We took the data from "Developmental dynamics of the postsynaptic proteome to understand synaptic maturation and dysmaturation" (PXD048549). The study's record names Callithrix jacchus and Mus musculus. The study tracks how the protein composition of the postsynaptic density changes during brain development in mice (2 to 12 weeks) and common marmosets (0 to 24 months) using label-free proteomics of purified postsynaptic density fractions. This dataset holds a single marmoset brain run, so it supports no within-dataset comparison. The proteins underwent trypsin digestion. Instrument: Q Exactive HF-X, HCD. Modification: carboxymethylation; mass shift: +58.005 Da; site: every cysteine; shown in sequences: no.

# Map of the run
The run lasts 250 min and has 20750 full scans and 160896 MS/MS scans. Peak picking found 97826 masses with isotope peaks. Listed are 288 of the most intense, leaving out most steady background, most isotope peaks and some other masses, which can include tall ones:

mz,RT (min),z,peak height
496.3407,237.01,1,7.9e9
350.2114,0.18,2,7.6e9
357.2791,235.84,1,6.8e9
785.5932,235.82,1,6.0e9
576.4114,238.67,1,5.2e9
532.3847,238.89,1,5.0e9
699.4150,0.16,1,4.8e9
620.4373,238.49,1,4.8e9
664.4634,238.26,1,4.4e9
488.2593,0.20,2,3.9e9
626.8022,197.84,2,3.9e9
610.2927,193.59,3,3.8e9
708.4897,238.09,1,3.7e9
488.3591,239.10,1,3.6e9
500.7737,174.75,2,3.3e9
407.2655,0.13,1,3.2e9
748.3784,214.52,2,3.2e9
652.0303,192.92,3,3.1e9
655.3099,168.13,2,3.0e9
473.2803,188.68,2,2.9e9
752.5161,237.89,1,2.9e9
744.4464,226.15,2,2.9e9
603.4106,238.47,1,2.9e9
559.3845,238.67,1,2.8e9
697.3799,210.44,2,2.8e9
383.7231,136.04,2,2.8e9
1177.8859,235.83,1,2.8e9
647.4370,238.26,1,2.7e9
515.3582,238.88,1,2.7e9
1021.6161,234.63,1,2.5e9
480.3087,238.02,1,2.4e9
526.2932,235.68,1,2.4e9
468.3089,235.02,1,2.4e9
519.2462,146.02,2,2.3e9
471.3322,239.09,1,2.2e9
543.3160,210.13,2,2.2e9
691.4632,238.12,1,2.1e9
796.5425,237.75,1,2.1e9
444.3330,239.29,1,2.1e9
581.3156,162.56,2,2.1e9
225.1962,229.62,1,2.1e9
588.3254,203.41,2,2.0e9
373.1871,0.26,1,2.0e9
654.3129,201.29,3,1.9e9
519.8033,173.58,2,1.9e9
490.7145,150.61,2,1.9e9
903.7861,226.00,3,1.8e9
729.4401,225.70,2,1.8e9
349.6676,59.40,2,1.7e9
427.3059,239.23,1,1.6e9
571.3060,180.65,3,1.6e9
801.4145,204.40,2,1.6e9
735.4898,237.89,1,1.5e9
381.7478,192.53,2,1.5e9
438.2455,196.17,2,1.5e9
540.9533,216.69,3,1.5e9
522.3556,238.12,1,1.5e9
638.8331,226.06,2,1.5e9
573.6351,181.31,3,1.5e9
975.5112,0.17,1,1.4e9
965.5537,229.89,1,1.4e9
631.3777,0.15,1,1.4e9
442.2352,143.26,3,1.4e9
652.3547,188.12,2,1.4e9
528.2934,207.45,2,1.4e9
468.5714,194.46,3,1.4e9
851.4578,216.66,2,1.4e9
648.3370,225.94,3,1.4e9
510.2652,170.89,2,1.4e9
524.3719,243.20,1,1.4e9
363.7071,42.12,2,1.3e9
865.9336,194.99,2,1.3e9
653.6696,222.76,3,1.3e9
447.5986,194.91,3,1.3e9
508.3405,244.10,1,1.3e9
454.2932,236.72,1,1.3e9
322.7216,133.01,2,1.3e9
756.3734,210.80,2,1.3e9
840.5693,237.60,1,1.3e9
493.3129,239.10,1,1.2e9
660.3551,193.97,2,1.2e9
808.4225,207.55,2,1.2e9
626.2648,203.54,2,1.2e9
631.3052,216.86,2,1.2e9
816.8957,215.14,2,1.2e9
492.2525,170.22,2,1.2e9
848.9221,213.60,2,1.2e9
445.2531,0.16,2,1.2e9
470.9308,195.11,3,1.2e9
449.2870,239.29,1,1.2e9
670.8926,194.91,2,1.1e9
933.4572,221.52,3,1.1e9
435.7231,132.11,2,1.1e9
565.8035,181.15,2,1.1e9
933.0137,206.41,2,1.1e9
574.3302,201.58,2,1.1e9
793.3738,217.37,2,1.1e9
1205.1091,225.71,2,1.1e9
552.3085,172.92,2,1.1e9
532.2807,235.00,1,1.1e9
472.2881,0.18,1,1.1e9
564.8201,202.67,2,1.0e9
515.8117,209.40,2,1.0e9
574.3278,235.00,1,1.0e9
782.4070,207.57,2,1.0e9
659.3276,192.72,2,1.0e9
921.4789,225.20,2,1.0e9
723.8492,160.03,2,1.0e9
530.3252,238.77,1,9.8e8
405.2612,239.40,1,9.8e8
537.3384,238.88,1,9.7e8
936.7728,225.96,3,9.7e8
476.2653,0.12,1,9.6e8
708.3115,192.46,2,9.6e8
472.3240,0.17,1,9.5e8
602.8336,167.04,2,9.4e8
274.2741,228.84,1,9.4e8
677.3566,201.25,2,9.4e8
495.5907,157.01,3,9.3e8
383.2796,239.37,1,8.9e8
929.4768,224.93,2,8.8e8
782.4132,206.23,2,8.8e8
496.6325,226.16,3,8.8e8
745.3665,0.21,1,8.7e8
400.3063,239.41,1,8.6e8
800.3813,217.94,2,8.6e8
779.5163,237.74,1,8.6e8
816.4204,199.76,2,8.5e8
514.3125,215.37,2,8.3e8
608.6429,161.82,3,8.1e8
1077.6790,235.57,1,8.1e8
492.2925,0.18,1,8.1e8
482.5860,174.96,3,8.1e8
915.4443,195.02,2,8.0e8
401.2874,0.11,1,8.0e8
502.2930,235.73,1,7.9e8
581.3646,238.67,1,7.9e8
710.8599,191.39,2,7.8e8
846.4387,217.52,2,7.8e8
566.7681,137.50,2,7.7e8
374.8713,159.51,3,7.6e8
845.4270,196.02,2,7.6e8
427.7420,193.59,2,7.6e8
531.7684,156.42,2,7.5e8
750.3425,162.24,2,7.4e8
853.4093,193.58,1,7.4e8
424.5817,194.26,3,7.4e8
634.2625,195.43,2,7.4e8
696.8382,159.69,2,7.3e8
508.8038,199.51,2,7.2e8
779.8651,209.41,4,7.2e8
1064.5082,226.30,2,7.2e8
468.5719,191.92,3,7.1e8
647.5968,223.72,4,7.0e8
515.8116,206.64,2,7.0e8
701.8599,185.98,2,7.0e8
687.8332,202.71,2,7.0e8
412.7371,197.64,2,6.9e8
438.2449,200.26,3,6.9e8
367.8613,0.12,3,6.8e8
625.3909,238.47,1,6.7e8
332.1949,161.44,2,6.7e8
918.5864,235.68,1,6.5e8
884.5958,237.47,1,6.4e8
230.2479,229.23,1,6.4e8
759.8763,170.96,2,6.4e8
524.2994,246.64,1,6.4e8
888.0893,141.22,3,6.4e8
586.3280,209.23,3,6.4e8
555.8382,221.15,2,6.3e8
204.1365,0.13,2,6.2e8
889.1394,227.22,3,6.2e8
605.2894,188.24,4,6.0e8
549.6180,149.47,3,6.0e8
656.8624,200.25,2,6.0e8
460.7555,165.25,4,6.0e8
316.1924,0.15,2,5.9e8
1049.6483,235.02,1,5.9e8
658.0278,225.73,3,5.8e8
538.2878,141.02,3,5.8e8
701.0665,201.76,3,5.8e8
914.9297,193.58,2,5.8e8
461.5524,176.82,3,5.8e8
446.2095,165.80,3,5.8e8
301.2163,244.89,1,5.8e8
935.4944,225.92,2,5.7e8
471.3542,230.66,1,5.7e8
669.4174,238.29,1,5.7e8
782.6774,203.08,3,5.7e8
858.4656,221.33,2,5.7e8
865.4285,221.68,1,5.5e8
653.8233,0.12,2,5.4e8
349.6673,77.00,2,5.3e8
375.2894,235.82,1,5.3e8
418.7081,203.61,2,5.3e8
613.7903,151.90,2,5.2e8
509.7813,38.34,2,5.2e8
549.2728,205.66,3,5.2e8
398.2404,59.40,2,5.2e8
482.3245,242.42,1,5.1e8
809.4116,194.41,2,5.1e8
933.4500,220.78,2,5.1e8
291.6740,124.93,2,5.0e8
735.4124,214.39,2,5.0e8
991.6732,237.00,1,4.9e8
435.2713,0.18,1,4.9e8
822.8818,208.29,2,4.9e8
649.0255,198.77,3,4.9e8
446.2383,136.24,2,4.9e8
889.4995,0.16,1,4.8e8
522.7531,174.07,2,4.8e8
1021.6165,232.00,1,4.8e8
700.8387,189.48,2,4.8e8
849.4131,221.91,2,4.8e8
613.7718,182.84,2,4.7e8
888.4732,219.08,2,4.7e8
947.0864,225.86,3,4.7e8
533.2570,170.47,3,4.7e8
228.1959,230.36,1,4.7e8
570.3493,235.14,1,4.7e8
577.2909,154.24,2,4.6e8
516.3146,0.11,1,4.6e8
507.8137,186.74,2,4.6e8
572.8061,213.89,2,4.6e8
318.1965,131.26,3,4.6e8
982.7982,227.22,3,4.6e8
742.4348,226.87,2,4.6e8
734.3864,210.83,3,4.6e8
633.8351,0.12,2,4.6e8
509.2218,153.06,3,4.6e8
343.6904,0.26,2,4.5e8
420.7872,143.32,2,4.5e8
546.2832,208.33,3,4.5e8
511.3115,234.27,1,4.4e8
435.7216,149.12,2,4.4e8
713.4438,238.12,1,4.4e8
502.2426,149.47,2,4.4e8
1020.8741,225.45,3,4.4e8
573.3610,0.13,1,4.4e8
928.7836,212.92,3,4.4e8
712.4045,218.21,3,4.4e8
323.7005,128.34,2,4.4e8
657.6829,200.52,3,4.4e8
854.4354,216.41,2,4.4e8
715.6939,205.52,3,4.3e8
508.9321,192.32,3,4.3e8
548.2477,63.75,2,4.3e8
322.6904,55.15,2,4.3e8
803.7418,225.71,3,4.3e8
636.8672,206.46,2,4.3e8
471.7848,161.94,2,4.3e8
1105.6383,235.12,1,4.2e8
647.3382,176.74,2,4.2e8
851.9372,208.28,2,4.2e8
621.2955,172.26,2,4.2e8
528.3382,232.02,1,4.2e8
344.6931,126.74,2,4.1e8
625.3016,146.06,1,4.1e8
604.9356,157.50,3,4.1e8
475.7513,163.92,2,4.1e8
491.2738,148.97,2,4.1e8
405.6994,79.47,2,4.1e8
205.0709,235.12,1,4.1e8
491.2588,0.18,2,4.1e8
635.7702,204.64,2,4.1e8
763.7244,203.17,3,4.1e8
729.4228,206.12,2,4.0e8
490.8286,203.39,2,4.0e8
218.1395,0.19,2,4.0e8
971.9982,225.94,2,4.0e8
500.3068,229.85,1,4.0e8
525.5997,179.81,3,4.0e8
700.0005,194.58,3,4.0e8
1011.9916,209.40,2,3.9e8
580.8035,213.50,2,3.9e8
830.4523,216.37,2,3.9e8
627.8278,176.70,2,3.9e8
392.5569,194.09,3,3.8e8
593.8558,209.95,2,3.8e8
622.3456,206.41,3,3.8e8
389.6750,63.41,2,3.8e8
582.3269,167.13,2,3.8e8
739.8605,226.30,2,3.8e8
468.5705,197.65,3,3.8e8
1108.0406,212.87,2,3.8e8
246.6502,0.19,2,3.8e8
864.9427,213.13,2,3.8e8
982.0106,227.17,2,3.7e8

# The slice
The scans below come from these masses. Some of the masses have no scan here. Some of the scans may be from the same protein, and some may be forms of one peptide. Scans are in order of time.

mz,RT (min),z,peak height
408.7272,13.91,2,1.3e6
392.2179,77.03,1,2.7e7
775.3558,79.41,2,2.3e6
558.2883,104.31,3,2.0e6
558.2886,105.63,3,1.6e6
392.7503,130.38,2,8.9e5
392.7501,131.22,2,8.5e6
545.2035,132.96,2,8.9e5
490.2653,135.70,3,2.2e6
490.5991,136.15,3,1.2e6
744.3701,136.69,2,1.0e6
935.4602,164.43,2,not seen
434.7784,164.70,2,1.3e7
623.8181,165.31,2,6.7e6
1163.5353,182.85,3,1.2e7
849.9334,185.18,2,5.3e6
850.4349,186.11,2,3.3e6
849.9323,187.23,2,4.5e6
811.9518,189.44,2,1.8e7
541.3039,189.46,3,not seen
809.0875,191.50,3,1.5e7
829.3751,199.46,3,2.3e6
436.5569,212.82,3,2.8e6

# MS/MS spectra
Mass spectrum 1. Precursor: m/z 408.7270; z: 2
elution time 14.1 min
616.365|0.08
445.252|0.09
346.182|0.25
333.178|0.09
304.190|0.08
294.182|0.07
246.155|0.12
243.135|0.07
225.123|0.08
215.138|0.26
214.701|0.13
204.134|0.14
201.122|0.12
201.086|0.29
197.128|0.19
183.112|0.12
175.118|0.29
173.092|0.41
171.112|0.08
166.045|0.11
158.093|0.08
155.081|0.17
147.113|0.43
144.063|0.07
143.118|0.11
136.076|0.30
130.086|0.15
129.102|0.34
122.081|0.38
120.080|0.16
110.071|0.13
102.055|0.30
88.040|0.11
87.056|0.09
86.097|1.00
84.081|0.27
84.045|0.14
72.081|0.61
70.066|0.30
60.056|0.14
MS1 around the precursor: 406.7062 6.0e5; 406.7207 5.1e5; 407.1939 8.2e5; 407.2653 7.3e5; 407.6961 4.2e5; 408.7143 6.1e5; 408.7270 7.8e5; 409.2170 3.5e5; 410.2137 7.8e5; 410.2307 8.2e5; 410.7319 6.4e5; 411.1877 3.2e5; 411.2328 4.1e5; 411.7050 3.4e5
Annotated peaks: 147.113 = y1 +K; 204.134 = y2 +G; 333.178 = y3 +E; 616.365 = y6 +AVL; 201.086 = b2 +AE; 129.102 = y1-H2O; 130.086 = y1-NH3; 173.092 = a2; 72.081 = imm V; 84.045 = imm E-H2O; 84.081 = imm K-NH3; 86.097 = imm L/I; 102.055 = imm E
Matches:
#1 AEAVLEGK (45%)
#2 other (55%)
Protein: G protein-regulated inducer of neurite outgrowth 1 (GPRIN1, F7CTE5), if the peptide is right

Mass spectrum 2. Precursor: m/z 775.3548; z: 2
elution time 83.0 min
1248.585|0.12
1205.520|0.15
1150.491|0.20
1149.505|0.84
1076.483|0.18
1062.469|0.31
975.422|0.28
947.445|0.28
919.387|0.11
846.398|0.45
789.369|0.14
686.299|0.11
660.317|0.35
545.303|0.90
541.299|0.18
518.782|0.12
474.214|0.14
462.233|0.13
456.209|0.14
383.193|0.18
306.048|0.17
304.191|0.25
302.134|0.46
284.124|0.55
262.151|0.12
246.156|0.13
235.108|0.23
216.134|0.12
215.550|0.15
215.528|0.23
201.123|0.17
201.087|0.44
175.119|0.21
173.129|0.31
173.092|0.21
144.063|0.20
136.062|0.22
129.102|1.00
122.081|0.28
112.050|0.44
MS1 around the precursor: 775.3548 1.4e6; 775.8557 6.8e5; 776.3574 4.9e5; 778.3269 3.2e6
Annotated peaks: 175.119 = y1 +R; 262.151 = y2 +S; 545.303 = y5 +PVS; 789.369 = y7 +ED; 1062.469 = y10 +SGE; 1149.505 = y11 +S; 1248.585 = y12 +V; 201.087 = b2 +AE; 302.134 = b3 +T; 284.124 = b3-H2O; 383.193 = b4-H2O; 173.092 = a2; 173.129 = internal TV-CO; 201.123 = internal TV
Matches:
#1 AETVSSGEEDPVSSR (90%)
#2 AETVSSEGEDPVSSR (10%)
Protein: G protein-regulated inducer of neurite outgrowth 1 (GPRIN1, F7CTE5)

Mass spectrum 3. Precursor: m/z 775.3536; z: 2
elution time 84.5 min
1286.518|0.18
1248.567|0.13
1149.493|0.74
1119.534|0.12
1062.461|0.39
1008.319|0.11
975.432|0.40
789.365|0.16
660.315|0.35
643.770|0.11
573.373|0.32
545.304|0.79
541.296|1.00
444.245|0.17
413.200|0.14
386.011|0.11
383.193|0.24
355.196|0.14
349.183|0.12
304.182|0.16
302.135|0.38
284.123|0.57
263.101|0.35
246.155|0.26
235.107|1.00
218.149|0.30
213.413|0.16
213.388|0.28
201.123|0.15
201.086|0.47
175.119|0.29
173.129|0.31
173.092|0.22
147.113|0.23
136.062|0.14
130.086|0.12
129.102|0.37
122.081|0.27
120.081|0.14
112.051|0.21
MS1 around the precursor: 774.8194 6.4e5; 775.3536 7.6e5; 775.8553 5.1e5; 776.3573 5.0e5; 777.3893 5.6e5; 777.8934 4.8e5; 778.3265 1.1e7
The same precursor as scan 2, but 2 min later. Shared peaks include that scan's b2, b3, y1, y5, y7, y10, y11 and y12.
Annotated peaks: 175.119 = y1 +R; 349.183 = y3 +SS; 545.304 = y5 +PV; 789.365 = y7 +ED; 975.432 = y9 +GE; 1062.461 = y10 +S; 1149.493 = y11 +S; 1248.567 = y12 +V; 201.086 = b2 +AE; 302.135 = b3 +T; 284.123 = b3-H2O; 383.193 = b4-H2O; 173.092 = a2; 173.129 = internal TV-CO; 201.123 = internal TV
Matches:
#1 AETVSSGEEDPVSSR (99%)
Protein: G protein-regulated inducer of neurite outgrowth 1 (GPRIN1, F7CTE5)

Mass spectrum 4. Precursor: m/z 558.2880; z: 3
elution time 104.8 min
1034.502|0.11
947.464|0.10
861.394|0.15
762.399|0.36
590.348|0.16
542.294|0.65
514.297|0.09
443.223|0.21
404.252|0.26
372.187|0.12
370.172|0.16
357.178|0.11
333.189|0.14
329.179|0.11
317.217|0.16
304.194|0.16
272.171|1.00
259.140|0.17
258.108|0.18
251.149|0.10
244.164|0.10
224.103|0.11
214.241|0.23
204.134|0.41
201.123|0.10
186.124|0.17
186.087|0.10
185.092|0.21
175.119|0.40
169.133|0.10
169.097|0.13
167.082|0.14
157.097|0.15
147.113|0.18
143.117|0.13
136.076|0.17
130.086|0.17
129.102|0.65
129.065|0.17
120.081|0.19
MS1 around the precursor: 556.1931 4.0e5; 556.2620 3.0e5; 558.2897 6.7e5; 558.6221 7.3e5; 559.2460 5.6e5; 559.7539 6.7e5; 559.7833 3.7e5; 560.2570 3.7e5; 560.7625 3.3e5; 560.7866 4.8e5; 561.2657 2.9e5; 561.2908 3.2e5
Annotated peaks: 147.113 = y1 +K; 204.134 = y2 +G; 317.217 = y3 +I; 404.252 = y4 +S; 590.348 = y6 +SV; 762.399 = y8 +GD; 1034.502 = y11 +SGQ; 186.124 = b2 +GK; 372.187 = b4 +AD; 443.223 = b5 +A; 542.294 = b6 +V; 129.102 = y1-H2O; 130.086 = y1-NH3; 169.097 = b2-NH3; 120.081 = b3-H2O²⁺; 514.297 = a6; 258.108 = internal ADA; 357.178 = internal ADAV; 370.172 = internal PSGQ
Matches:
#1 GKADAVPSGQGDSVSIGK (99%)
Protein: G protein-regulated inducer of neurite outgrowth 1 (GPRIN1, F7CTE5)

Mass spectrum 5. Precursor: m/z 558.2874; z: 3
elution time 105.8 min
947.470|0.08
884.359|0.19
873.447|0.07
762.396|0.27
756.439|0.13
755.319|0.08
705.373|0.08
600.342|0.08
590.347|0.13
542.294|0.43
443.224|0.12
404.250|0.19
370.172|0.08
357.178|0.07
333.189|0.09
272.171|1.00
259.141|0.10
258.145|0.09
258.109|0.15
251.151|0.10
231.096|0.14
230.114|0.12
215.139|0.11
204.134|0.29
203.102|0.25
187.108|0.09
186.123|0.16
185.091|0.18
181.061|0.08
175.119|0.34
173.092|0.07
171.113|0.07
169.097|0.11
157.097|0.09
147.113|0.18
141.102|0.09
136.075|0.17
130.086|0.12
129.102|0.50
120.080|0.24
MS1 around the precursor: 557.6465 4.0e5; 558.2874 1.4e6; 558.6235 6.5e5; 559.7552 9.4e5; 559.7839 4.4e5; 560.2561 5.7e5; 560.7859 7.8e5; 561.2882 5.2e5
The same precursor as scan 4. The peaks in common include that scan's b2, b5, b6, y1, y2, y4, y6 and y8.
Annotated peaks: 147.113 = y1 +K; 204.134 = y2 +G; 404.250 = y4 +SI; 590.347 = y6 +SV; 705.373 = y7 +D; 762.396 = y8 +G; 947.470 = y10 +GQ; 186.123 = b2 +GK; 443.224 = b5 +ADA; 542.294 = b6 +V; 129.102 = y1-H2O; 130.086 = y1-NH3; 187.108 = y2-NH3; 169.097 = b2-NH3; 120.080 = b3-H2O²⁺; 258.109 = internal ADA; 258.145 = internal SIG; 357.178 = internal ADAV; 370.172 = internal PSGQ
Matches:
#1 GKADAVPSGQGDSVSIGK (99%)
Protein: G protein-regulated inducer of neurite outgrowth 1 (GPRIN1, F7CTE5)

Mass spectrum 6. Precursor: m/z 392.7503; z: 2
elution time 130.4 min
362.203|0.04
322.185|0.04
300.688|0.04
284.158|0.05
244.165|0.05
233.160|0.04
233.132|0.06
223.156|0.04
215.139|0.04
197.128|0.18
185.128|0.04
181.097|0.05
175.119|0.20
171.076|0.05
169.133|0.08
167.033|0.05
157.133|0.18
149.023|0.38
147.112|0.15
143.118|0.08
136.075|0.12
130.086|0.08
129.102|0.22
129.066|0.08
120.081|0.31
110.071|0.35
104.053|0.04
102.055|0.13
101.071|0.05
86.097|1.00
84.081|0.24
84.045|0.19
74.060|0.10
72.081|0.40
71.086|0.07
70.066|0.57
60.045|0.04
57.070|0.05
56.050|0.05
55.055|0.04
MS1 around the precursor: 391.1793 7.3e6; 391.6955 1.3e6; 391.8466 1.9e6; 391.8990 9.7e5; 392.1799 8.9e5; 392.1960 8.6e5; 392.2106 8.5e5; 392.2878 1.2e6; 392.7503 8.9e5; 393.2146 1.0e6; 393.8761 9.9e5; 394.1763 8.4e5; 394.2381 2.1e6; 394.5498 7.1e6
Annotated peaks: 147.112 = y1 +K; 300.688 = y6²⁺; 185.128 = b2 +AI; 129.102 = y1-H2O; 130.086 = y1-NH3; 157.133 = a2; 169.133 = internal PV-CO; 197.128 = internal PV; 60.045 = imm S; 70.066 = imm P; 72.081 = imm V; 84.081 = imm K-NH3; 86.097 = imm L/I
Matches:
#1 AIPVLSGK (70%)
#2 other (30%)
Protein: G protein-regulated inducer of neurite outgrowth 1 (GPRIN1, F7CTE5), if the peptide is right

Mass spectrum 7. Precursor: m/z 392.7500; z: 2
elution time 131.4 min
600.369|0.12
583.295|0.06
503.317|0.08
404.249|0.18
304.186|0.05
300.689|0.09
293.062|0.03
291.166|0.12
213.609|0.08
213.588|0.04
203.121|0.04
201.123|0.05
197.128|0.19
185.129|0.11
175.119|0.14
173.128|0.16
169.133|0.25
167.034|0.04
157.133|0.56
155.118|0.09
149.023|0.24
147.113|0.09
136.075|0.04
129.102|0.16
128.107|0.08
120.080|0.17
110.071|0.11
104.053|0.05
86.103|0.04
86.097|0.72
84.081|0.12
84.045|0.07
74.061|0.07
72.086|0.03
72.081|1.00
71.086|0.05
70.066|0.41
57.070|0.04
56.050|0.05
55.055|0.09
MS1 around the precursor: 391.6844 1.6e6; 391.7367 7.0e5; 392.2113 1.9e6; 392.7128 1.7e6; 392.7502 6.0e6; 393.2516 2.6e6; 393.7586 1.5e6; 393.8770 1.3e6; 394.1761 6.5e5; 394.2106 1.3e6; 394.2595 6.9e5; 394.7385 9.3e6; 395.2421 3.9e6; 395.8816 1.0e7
Annotated peaks: 147.113 = y1 +K; 291.166 = y3 +SG; 404.249 = y4 +L; 503.317 = y5 +V; 600.369 = y6 +P; 300.689 = y6²⁺; 185.129 = b2 +AI; 129.102 = y1-H2O; 157.133 = a2; 169.133 = internal PV-CO; 173.128 = internal LS-CO; 197.128 = internal PV; 201.123 = internal LS; 70.066 = imm P; 72.081 = imm V; 84.081 = imm K-NH3; 86.097 = imm L/I
Matches:
#1 AIPVLSGK (99%)
Protein: G protein-regulated inducer of neurite outgrowth 1 (GPRIN1, F7CTE5)

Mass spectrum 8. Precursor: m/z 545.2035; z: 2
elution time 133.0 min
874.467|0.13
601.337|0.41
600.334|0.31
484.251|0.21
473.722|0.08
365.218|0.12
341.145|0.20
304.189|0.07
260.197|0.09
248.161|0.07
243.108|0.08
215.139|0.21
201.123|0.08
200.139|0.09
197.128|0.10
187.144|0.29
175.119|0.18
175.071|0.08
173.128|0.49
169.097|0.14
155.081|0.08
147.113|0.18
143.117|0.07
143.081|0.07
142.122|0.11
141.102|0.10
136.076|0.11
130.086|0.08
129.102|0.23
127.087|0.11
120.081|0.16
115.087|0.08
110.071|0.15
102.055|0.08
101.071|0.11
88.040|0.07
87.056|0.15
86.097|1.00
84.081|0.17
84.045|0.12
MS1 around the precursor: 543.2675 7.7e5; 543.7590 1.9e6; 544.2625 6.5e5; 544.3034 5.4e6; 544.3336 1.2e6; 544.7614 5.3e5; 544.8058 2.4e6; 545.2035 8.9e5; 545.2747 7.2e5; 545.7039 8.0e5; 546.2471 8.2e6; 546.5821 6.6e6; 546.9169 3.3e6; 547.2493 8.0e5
Annotated peaks: 175.119 = y1 +R; 88.040 = a1; 175.071 = a2; 86.097 = imm L/I; 87.056 = imm N; 136.076 = imm Y
Matches:
#1 DSNYCLCR (60%)
#2 other (40%)
Protein: Acid-sensing ion channel 2 (Asic2, Q925H0, Mus musculus), if the peptide is right

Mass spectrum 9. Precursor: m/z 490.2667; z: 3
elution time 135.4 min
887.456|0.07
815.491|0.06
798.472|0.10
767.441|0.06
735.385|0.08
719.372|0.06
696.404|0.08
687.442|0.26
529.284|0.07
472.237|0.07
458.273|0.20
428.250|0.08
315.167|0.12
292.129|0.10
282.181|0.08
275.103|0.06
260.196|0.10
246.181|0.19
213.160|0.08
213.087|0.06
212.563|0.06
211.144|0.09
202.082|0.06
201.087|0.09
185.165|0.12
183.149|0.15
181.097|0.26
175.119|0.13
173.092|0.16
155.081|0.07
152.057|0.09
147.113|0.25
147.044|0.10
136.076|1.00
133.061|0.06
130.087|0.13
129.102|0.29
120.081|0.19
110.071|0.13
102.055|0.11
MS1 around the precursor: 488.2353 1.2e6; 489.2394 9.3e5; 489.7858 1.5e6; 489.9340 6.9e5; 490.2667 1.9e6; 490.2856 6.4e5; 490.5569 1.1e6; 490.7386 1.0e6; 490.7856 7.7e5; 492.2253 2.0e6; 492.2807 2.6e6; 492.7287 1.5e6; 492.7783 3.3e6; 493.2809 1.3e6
Annotated peaks: 175.119 = y1 +R; 458.273 = y4 +PVS; 887.456 = y8; 529.284 = y10²⁺ +AV; 201.087 = b2 +AE; 173.092 = a2; 102.055 = imm E
Matches:
#1 AEPLAVGKEDPVSR via the M+1 peak (80%)
#2 other (20%)
Protein: G protein-regulated inducer of neurite outgrowth 1 (GPRIN1, F7CTE5), if the peptide is right

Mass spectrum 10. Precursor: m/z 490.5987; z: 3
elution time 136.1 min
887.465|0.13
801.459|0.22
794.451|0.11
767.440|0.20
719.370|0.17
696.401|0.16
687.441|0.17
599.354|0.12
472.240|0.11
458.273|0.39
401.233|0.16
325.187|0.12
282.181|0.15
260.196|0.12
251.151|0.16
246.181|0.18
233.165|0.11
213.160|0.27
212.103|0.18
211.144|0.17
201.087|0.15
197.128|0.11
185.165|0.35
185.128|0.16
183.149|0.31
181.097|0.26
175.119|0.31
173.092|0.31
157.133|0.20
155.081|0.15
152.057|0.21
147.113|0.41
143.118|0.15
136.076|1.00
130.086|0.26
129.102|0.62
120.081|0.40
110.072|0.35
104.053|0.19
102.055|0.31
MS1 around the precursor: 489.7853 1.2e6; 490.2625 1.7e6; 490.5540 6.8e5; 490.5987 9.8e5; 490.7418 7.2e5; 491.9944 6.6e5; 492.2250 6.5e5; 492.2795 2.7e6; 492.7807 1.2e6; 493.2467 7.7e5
Annotated peaks: 175.119 = y1 +R; 458.273 = y4 +PVS; 887.465 = y8; 201.087 = b2 +AE; 173.092 = a2; 102.055 = imm E
Matches:
#1 AEPLAVGKEDPVSR via the M+2 peak (60%)
#2 other (40%)
Protein: G protein-regulated inducer of neurite outgrowth 1 (GPRIN1, F7CTE5), if the peptide is right

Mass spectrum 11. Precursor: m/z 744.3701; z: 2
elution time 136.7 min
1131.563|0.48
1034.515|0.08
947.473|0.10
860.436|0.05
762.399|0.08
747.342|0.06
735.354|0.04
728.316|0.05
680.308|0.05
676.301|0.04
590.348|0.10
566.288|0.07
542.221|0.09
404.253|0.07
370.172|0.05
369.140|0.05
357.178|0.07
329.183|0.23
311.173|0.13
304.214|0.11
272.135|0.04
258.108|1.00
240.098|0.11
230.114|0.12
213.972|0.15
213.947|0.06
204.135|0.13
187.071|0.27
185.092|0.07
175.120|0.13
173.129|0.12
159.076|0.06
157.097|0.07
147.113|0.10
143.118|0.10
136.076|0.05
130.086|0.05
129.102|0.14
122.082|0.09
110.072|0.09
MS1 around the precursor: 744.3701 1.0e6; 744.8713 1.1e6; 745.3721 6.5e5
Compared with scan 5, this peptide measures about 185.11 Da lighter. Shared peaks include scan 5's y1, y2, y4, y6, y8 and y10. Shifted by that mass: scan 5's b5 to 258.108 (b3 here), b6 to 357.178 (b4 here).
Annotated peaks: 147.113 = y1 +K; 204.135 = y2 +G; 404.253 = y4 +SI; 590.348 = y6 +SV; 762.399 = y8 +GD; 947.473 = y10 +GQ; 1034.515 = y11 +S; 1131.563 = y12 +P; 566.288 = y12²⁺; 187.071 = b2 +AD; 258.108 = b3 +A; 357.178 = b4 +V; 129.102 = y1-H2O; 130.086 = y1-NH3; 240.098 = b3-H2O; 159.076 = a2; 230.114 = a3; 329.183 = a4; 735.354 = precursor-H2O²⁺; 157.097 = internal PS-CO; 185.092 = internal PS; 370.172 = internal PSGQ; 542.221 = internal PSGQGD
Matches:
#1 ADAVPSGQGDSVSIGK (99%)
Protein: G protein-regulated inducer of neurite outgrowth 1 (GPRIN1, F7CTE5)

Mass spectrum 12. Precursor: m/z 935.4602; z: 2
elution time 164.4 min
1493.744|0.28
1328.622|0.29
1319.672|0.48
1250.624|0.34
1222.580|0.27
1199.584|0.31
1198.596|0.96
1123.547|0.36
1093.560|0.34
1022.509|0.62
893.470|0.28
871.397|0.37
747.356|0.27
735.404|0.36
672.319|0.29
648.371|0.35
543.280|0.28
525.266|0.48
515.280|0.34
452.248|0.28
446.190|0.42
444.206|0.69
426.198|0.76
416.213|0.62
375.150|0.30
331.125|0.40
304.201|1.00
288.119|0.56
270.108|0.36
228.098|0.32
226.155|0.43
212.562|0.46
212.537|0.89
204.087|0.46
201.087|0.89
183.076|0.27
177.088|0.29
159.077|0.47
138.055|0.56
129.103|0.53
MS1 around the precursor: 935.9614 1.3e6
Annotated peaks: 177.088 = y2 +AS; 747.356 = y8; 1198.596 = y12; 331.125 = b4; 444.206 = b5 +L; 543.280 = b6 +V; 672.319 = b7 +E; 1123.547 = b11; 1319.672 = b13 +PV; 1493.744 = b15 +SS; 159.077 = y2-H2O; 288.119 = y3-H2O; 446.190 = y5-H2O; 426.198 = b5-H2O; 525.266 = b6-H2O; 416.213 = a5; 515.280 = a6; 375.150 = internal SSAE; 452.248 = internal EPKP; 648.371 = internal PKPEPV
Matches:
#1 GSEGLVEPKPEPVSSAEAS (90%)
Protein: G protein-regulated inducer of neurite outgrowth 1 (GPRIN1, F7CTE5)

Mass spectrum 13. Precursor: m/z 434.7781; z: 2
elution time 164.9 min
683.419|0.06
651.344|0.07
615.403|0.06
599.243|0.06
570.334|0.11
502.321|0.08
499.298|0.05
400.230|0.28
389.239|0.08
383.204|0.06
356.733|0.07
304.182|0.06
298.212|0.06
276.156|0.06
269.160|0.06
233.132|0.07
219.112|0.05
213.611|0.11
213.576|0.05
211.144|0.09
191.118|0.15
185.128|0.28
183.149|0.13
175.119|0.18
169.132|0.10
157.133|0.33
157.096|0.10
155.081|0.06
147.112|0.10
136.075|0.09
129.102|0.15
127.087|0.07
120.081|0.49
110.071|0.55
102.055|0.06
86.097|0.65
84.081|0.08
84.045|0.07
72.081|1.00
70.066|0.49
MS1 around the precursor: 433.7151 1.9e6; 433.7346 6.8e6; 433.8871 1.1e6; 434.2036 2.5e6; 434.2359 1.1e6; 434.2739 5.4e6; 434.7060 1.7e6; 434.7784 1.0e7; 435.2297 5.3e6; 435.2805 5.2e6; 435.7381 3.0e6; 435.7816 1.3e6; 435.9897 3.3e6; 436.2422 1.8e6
Annotated peaks: 147.112 = y1 +K; 276.156 = y2 +E; 389.239 = y3 +L; 502.321 = y4 +I; 615.403 = y5 +L; 356.733 = y6²⁺ +P; 157.096 = b2 +VG; 129.102 = a2; 127.087 = internal GP-CO; 155.081 = internal GP; 183.149 = internal PL-CO; 211.144 = internal PL; 70.066 = imm P; 72.081 = imm V; 84.045 = imm E-H2O; 84.081 = imm K-NH3; 86.097 = imm L/I; 102.055 = imm E
Matches:
#1 VGPLILEK (99%)
Protein: G protein-regulated inducer of neurite outgrowth 1 (GPRIN1, F7CTE5)

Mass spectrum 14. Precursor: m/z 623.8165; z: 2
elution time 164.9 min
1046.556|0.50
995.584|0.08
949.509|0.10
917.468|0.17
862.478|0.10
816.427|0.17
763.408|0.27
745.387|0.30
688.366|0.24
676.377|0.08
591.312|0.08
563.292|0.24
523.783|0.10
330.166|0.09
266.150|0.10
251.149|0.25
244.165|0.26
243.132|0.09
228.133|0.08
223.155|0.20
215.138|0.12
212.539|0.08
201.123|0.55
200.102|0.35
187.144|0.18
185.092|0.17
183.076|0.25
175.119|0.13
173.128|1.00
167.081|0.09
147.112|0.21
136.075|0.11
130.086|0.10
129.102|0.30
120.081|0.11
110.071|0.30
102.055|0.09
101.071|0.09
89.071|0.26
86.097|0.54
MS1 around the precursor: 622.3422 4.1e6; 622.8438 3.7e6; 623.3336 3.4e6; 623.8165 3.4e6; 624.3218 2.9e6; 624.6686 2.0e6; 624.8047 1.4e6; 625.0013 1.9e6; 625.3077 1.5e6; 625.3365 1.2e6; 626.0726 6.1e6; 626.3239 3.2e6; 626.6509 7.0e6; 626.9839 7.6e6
Annotated peaks: 147.112 = y1 +K; 591.312 = y5; 688.366 = y6 +P; 745.387 = y7 +G; 816.427 = y8 +A; 917.468 = y9 +T; 201.123 = b2 +SL; 330.166 = b3 +E; 129.102 = y1-H2O; 130.086 = y1-NH3; 173.128 = a2; 215.138 = internal LE-CO; 243.132 = internal LE; 86.097 = imm L/I; 102.055 = imm E; 120.081 = imm F
Matches:
#1 SLETAGPPFAEK (90%)
Protein: G protein-regulated inducer of neurite outgrowth 1 (GPRIN1, F7CTE5)

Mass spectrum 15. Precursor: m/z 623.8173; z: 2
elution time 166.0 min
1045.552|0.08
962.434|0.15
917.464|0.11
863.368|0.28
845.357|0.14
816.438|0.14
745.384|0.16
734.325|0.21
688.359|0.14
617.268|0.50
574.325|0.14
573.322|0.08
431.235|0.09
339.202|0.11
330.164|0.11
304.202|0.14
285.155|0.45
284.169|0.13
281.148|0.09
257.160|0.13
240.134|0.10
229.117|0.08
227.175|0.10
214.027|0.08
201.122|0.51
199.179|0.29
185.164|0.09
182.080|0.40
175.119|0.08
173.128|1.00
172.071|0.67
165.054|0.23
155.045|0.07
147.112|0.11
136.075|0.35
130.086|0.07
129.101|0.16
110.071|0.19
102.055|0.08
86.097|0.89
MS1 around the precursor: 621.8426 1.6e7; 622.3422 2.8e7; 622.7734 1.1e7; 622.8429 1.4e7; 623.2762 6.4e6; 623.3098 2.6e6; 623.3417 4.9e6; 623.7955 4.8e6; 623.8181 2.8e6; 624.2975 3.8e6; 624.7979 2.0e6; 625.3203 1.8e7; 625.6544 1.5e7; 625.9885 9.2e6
Same precursor as scan 14. Recurring here: that scan's b2, b3, y1, y6, y7 and y9.
Annotated peaks: 147.112 = y1 +K; 688.359 = y6; 745.384 = y7 +G; 917.464 = y9 +TA; 201.122 = b2 +SL; 330.164 = b3 +E; 129.101 = y1-H2O; 130.086 = y1-NH3; 173.128 = a2; 86.097 = imm L/I; 102.055 = imm E
Matches:
#1 SLETAGPPFAEK (99%)
Protein: G protein-regulated inducer of neurite outgrowth 1 (GPRIN1, F7CTE5)

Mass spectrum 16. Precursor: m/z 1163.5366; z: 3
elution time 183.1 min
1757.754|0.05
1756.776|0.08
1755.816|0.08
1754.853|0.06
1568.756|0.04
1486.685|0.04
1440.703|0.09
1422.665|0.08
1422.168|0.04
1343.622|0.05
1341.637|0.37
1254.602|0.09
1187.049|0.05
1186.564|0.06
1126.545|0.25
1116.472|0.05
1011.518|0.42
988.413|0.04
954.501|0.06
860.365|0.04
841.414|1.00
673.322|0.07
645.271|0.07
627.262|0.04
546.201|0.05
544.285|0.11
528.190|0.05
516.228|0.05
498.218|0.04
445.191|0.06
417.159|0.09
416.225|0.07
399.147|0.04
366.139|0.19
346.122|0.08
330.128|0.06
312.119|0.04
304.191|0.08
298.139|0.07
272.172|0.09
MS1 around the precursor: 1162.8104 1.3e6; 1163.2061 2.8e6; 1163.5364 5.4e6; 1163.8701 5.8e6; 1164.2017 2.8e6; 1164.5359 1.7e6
Annotated peaks: no assignments
Matches: not identified

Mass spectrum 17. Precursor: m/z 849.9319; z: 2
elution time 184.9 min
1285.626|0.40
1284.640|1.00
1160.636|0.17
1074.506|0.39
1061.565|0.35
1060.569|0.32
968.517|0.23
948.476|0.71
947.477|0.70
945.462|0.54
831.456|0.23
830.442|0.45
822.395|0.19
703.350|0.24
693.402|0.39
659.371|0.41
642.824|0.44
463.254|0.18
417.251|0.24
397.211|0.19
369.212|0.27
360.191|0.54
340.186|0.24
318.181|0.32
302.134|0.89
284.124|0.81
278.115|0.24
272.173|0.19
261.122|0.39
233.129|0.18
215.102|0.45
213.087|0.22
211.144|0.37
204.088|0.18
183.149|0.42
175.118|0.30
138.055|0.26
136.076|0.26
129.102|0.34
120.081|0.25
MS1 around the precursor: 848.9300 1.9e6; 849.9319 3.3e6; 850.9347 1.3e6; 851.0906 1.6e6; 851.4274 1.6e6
Annotated peaks: 463.254 = y4; 659.371 = y6 +PV; 830.442 = y8 +GN; 945.462 = y9 +N(deam); 1074.506 = y10 +E; 1284.640 = y12 +PL; 642.824 = y12²⁺; 215.102 = b2 +VD; 302.134 = b3 +S; 129.102 = y1-H2O; 284.124 = b3-H2O; 397.211 = b4-H2O; 340.186 = internal PLE
Matches:
#1 VDSLPLEN(deam)GNPVNTTK (98%)
Protein: G protein-regulated inducer of neurite outgrowth 1 (GPRIN1, F7CTE5)

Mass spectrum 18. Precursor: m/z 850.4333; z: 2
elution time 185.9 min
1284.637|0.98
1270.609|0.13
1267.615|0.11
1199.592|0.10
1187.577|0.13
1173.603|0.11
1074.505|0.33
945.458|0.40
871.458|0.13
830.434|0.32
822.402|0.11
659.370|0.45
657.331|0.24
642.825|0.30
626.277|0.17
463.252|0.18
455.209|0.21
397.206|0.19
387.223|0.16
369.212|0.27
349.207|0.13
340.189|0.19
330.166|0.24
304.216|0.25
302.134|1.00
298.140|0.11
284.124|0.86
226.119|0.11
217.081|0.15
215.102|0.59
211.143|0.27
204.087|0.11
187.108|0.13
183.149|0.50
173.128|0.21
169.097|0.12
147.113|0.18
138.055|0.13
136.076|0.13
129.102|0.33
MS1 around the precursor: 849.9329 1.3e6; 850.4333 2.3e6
Annotated peaks: 147.113 = y1 +K; 349.207 = y3 +TT; 463.252 = y4 +N; 659.370 = y6 +PV; 830.434 = y8 +GN; 945.458 = y9 +N(deam); 1074.505 = y10 +E; 1187.577 = y11 +L; 1284.637 = y12 +P; 642.825 = y12²⁺; 215.102 = b2 +VD; 302.134 = b3 +S; 129.102 = y1-H2O; 1267.615 = y12-NH3; 284.124 = b3-H2O; 397.206 = b4-H2O; 187.108 = a2; 183.149 = internal LP-CO; 211.143 = internal LP; 340.189 = internal PLE; 455.209 = internal PLEN(deam); 626.277 = internal PLEN(deam)GN
Matches:
#1 VDSLPLEN(deam)GNPVNTTK via the M+1 peak (90%)
Protein: G protein-regulated inducer of neurite outgrowth 1 (GPRIN1, F7CTE5)

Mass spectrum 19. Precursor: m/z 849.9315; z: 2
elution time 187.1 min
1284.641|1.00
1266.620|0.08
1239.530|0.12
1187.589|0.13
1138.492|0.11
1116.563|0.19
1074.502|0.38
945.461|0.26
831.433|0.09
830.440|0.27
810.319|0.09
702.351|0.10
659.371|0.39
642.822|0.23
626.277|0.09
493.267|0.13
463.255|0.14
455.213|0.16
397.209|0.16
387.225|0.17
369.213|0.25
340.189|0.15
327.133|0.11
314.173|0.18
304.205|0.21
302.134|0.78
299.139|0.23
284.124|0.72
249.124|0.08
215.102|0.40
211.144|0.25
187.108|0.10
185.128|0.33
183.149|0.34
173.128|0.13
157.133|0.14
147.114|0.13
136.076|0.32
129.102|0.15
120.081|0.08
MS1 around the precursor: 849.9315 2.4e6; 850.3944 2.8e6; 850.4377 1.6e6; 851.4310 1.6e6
Same precursor as scan 17, but 2 min later. Recurring here: scan 17's b3, y4, y6, y8, y9, y10, y12 and y12²⁺.
Annotated peaks: 147.114 = y1 +K; 463.255 = y4 +NTT; 659.371 = y6 +PV; 830.440 = y8 +GN; 945.461 = y9 +N(deam); 1074.502 = y10 +E; 1187.589 = y11 +L; 1284.641 = y12 +P; 642.822 = y12²⁺; 215.102 = b2 +VD; 302.134 = b3 +S; 129.102 = y1-H2O; 1266.620 = y12-H2O; 284.124 = b3-H2O; 397.209 = b4-H2O; 187.108 = a2; 183.149 = internal LP-CO; 211.144 = internal LP; 340.189 = internal PLE; 455.213 = internal PLEN(deam); 626.277 = internal PLEN(deam)GN
Matches:
#1 VDSLPLEN(deam)GNPVNTTK (90%)
#2 VDSLPLENGN(deam)PVNTTK (5%)
Protein: G protein-regulated inducer of neurite outgrowth 1 (GPRIN1, F7CTE5)

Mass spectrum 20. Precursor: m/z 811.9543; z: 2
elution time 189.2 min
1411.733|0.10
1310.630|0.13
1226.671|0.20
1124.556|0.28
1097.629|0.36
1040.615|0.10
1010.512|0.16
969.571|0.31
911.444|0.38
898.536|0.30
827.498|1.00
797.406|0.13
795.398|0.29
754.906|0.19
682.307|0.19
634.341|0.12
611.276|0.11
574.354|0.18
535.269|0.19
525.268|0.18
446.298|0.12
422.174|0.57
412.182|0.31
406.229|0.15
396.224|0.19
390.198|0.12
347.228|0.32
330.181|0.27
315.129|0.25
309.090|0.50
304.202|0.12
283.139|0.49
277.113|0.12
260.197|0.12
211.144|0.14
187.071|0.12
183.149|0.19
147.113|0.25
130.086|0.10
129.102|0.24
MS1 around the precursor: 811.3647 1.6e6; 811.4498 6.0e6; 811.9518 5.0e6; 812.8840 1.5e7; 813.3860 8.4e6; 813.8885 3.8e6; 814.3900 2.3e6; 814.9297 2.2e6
Annotated peaks: 147.113 = y1 +K; 260.197 = y2 +L; 347.228 = y3 +S; 446.298 = y4 +V; 574.354 = y6 +GA; 827.498 = y9 +PGV; 898.536 = y10 +A; 969.571 = y11 +A; 1040.615 = y12 +A; 1097.629 = y13 +G; 1226.671 = y14 +E; 754.906 = y17²⁺ +PGQ; 211.144 = b2 +LP; 396.224 = b4 +GQ; 525.268 = b5 +E; 795.398 = b9; 129.102 = y1-H2O; 130.086 = y1-NH3; 183.149 = a2; 187.071 = internal EG; 283.139 = internal PGQ; 315.129 = internal GQE; 412.182 = internal PGQE
Matches:
#1 LPGQEGAAAPGVGAVSLK via the M+1 peak (99%)
Protein: G protein-regulated inducer of neurite outgrowth 1 (GPRIN1, F7CTE5)

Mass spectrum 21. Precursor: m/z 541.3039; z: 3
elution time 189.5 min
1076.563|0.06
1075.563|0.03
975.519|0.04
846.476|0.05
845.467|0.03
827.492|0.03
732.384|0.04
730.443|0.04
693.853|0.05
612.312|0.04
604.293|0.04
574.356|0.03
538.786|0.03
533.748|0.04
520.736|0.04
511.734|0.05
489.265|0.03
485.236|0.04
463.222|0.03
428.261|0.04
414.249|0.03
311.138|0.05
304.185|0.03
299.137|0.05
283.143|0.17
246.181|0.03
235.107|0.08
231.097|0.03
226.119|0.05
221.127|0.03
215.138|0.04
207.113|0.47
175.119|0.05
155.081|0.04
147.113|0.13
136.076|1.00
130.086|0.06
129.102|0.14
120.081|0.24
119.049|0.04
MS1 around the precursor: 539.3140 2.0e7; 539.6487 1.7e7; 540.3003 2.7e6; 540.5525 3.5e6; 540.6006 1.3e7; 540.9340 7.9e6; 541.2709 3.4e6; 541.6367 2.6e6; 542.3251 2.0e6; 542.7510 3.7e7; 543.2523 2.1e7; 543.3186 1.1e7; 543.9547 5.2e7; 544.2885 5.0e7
Annotated peaks: 147.113 = y1 +K; 574.356 = y6; 730.443 = y8 +GV; 827.492 = y9 +P; 414.249 = y9²⁺; 129.102 = y1-H2O; 130.086 = y1-NH3; 215.138 = y4-NH3²⁺
Matches:
#1 LPGQEGAAAPGVGAVSLK (60%)
#2 other (40%)
Protein: G protein-regulated inducer of neurite outgrowth 1 (GPRIN1, F7CTE5), if the peptide is right

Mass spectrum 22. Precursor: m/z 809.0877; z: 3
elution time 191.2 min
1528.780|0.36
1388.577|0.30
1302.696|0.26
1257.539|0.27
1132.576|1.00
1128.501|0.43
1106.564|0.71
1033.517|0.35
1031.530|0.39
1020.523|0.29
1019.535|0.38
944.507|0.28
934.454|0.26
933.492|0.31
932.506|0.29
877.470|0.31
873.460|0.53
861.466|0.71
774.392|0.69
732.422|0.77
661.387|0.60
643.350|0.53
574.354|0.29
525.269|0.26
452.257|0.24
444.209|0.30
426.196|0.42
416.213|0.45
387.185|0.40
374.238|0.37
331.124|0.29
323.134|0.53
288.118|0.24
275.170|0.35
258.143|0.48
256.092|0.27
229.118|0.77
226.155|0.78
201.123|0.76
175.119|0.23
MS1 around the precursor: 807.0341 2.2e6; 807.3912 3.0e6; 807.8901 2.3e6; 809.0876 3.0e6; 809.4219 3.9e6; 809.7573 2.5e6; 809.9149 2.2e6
Relative to scan 12, the neutral mass is about 555.34 Da heavier. The peaks in common include that scan's b4 and b5. Shifted by that mass: scan 12's y2 to 732.422 (y7 here), y8 to 1302.696 (y13 here).
Annotated peaks: 275.170 = y2 +QK; 374.238 = y3 +V; 574.354 = y5 +SL; 661.387 = y6 +S; 732.422 = y7 +A; 861.466 = y8 +E; 932.506 = y9 +A; 1019.535 = y10 +S; 1106.564 = y11 +S; 1302.696 = y13 +PV; 1528.780 = y15 +PE; 877.470 = y17²⁺ +PK; 331.124 = b4; 444.209 = b5 +L; 258.143 = y2-NH3; 1132.576 = y22-NH3²⁺; 256.092 = b3-H2O; 426.196 = b5-H2O; 525.269 = b6-H2O; 416.213 = a5; 201.123 = internal SL; 226.155 = internal PK; 229.118 = internal VE; 288.118 = internal SAE; 387.185 = internal SEGL
Matches:
#1 GSEGLVEPKPEPVSSAEASSLVQK (99%)
Protein: G protein-regulated inducer of neurite outgrowth 1 (GPRIN1, F7CTE5)

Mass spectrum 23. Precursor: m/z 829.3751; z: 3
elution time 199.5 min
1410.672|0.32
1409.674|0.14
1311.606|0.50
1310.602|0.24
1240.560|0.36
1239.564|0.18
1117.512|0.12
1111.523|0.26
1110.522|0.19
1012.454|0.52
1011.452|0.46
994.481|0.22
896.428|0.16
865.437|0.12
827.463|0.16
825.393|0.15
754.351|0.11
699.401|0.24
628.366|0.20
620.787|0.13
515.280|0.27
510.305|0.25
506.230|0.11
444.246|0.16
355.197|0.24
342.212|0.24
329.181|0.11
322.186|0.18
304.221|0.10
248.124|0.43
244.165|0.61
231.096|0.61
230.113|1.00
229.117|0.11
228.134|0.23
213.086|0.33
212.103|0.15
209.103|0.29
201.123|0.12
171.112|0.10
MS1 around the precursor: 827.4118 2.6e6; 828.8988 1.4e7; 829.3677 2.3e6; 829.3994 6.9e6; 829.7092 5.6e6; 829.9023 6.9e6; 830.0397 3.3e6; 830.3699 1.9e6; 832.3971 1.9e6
Annotated peaks: 244.165 = y2 +PK; 444.246 = y4 +AE; 515.280 = y5 +A; 628.366 = y6 +L; 699.401 = y7 +A; 827.463 = y8 +Q; 1117.512 = y10 +CE; 342.212 = b4; 510.305 = b6 +PA; 865.437 = b9 +PEE; 994.481 = b10 +E; 1240.560 = b12 +MD; 620.787 = b12²⁺; 355.197 = y3-H2O
Matches:
#1 KAAAPAPEEEMDECEQALAAEPK (99%)
Protein: Elongation factor 1-gamma (EEF1G, U3FNE8)

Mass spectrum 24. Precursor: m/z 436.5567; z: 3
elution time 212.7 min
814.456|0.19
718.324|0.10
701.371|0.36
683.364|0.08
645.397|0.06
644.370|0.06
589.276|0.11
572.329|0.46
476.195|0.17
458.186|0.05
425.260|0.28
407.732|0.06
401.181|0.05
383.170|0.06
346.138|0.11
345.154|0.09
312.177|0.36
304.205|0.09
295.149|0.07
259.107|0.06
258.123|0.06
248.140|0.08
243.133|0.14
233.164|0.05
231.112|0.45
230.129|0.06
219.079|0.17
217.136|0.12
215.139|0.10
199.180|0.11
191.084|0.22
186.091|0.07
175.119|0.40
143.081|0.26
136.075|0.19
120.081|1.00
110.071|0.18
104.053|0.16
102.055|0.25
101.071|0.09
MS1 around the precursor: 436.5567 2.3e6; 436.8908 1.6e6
Annotated peaks: 175.119 = y1 +R; 312.177 = y2 +H; 425.260 = y3 +L; 572.329 = y4 +F; 701.371 = y5 +E; 814.456 = y6 +L; 407.732 = y6²⁺; 295.149 = y2-NH3; 683.364 = y5-H2O; 258.123 = b2-H2O; 259.107 = b2-NH3; 345.154 = b3-H2O; 346.138 = b3-NH3; 476.195 = b4-H2O; 589.276 = b5-H2O; 718.324 = b6-H2O; 101.071 = a1; 248.140 = a2; 191.084 = internal SM-CO; 215.139 = internal LE-CO; 219.079 = internal SM; 243.133 = internal LE; 102.055 = imm E; 104.053 = imm M; 110.071 = imm H; 120.081 = imm F
Matches:
#1 QFSMLEFLHR (99%)
Protein: Acid-sensing ion channel 2 (Asic2, Q925H0, Mus musculus)

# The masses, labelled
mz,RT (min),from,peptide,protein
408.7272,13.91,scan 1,AEAVLEGK (only a guess),"GPRIN1, if the peptide is right"
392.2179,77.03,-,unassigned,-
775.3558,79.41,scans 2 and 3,AETVSSGEEDPVSSR,GPRIN1
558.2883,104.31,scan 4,GKADAVPSGQGDSVSIGK,GPRIN1
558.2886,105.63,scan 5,GKADAVPSGQGDSVSIGK,GPRIN1
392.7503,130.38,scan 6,AIPVLSGK (uncertain),"GPRIN1, if the peptide is right"
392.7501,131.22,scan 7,AIPVLSGK,GPRIN1
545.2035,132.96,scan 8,DSNYCLCR (uncertain),"Asic2, if the peptide is right"
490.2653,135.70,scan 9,AEPLAVGKEDPVSR via the M+1 peak (uncertain),"GPRIN1, if the peptide is right"
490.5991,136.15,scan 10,AEPLAVGKEDPVSR via the M+2 peak (uncertain),"GPRIN1, if the peptide is right"
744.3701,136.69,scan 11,ADAVPSGQGDSVSIGK,GPRIN1
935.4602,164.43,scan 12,GSEGLVEPKPEPVSSAEAS,GPRIN1
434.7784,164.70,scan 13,VGPLILEK,GPRIN1
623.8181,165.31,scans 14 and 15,SLETAGPPFAEK,GPRIN1
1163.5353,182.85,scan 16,unassigned,-
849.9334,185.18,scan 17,VDSLPLEN(deam)GNPVNTTK,GPRIN1
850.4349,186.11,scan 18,VDSLPLEN(deam)GNPVNTTK via the M+1 peak,GPRIN1
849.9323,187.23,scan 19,VDSLPLEN(deam)GNPVNTTK (site uncertain),GPRIN1
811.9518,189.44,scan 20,LPGQEGAAAPGVGAVSLK via the M+1 peak,GPRIN1
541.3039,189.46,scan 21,LPGQEGAAAPGVGAVSLK (uncertain),"GPRIN1, if the peptide is right"
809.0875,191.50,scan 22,GSEGLVEPKPEPVSSAEASSLVQK,GPRIN1
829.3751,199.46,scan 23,KAAAPAPEEEMDECEQALAAEPK,EEF1G
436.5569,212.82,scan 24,QFSMLEFLHR,Asic2

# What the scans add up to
- Scans 2, 3, 4, 5, 7, 11, 12, 13, 14, 15, 17, 18, 19, 20 and 22: 10 peptides of G protein-regulated inducer of neurite outgrowth 1 (GPRIN1, F7CTE5). These scans cover residues 448-462, 499-510, 557-574, 582-589, 606-621, 642-659, 709-716 and 741-764 of its 1012 residues. Scans 1, 6, 9, 10 and 21 may belong here too.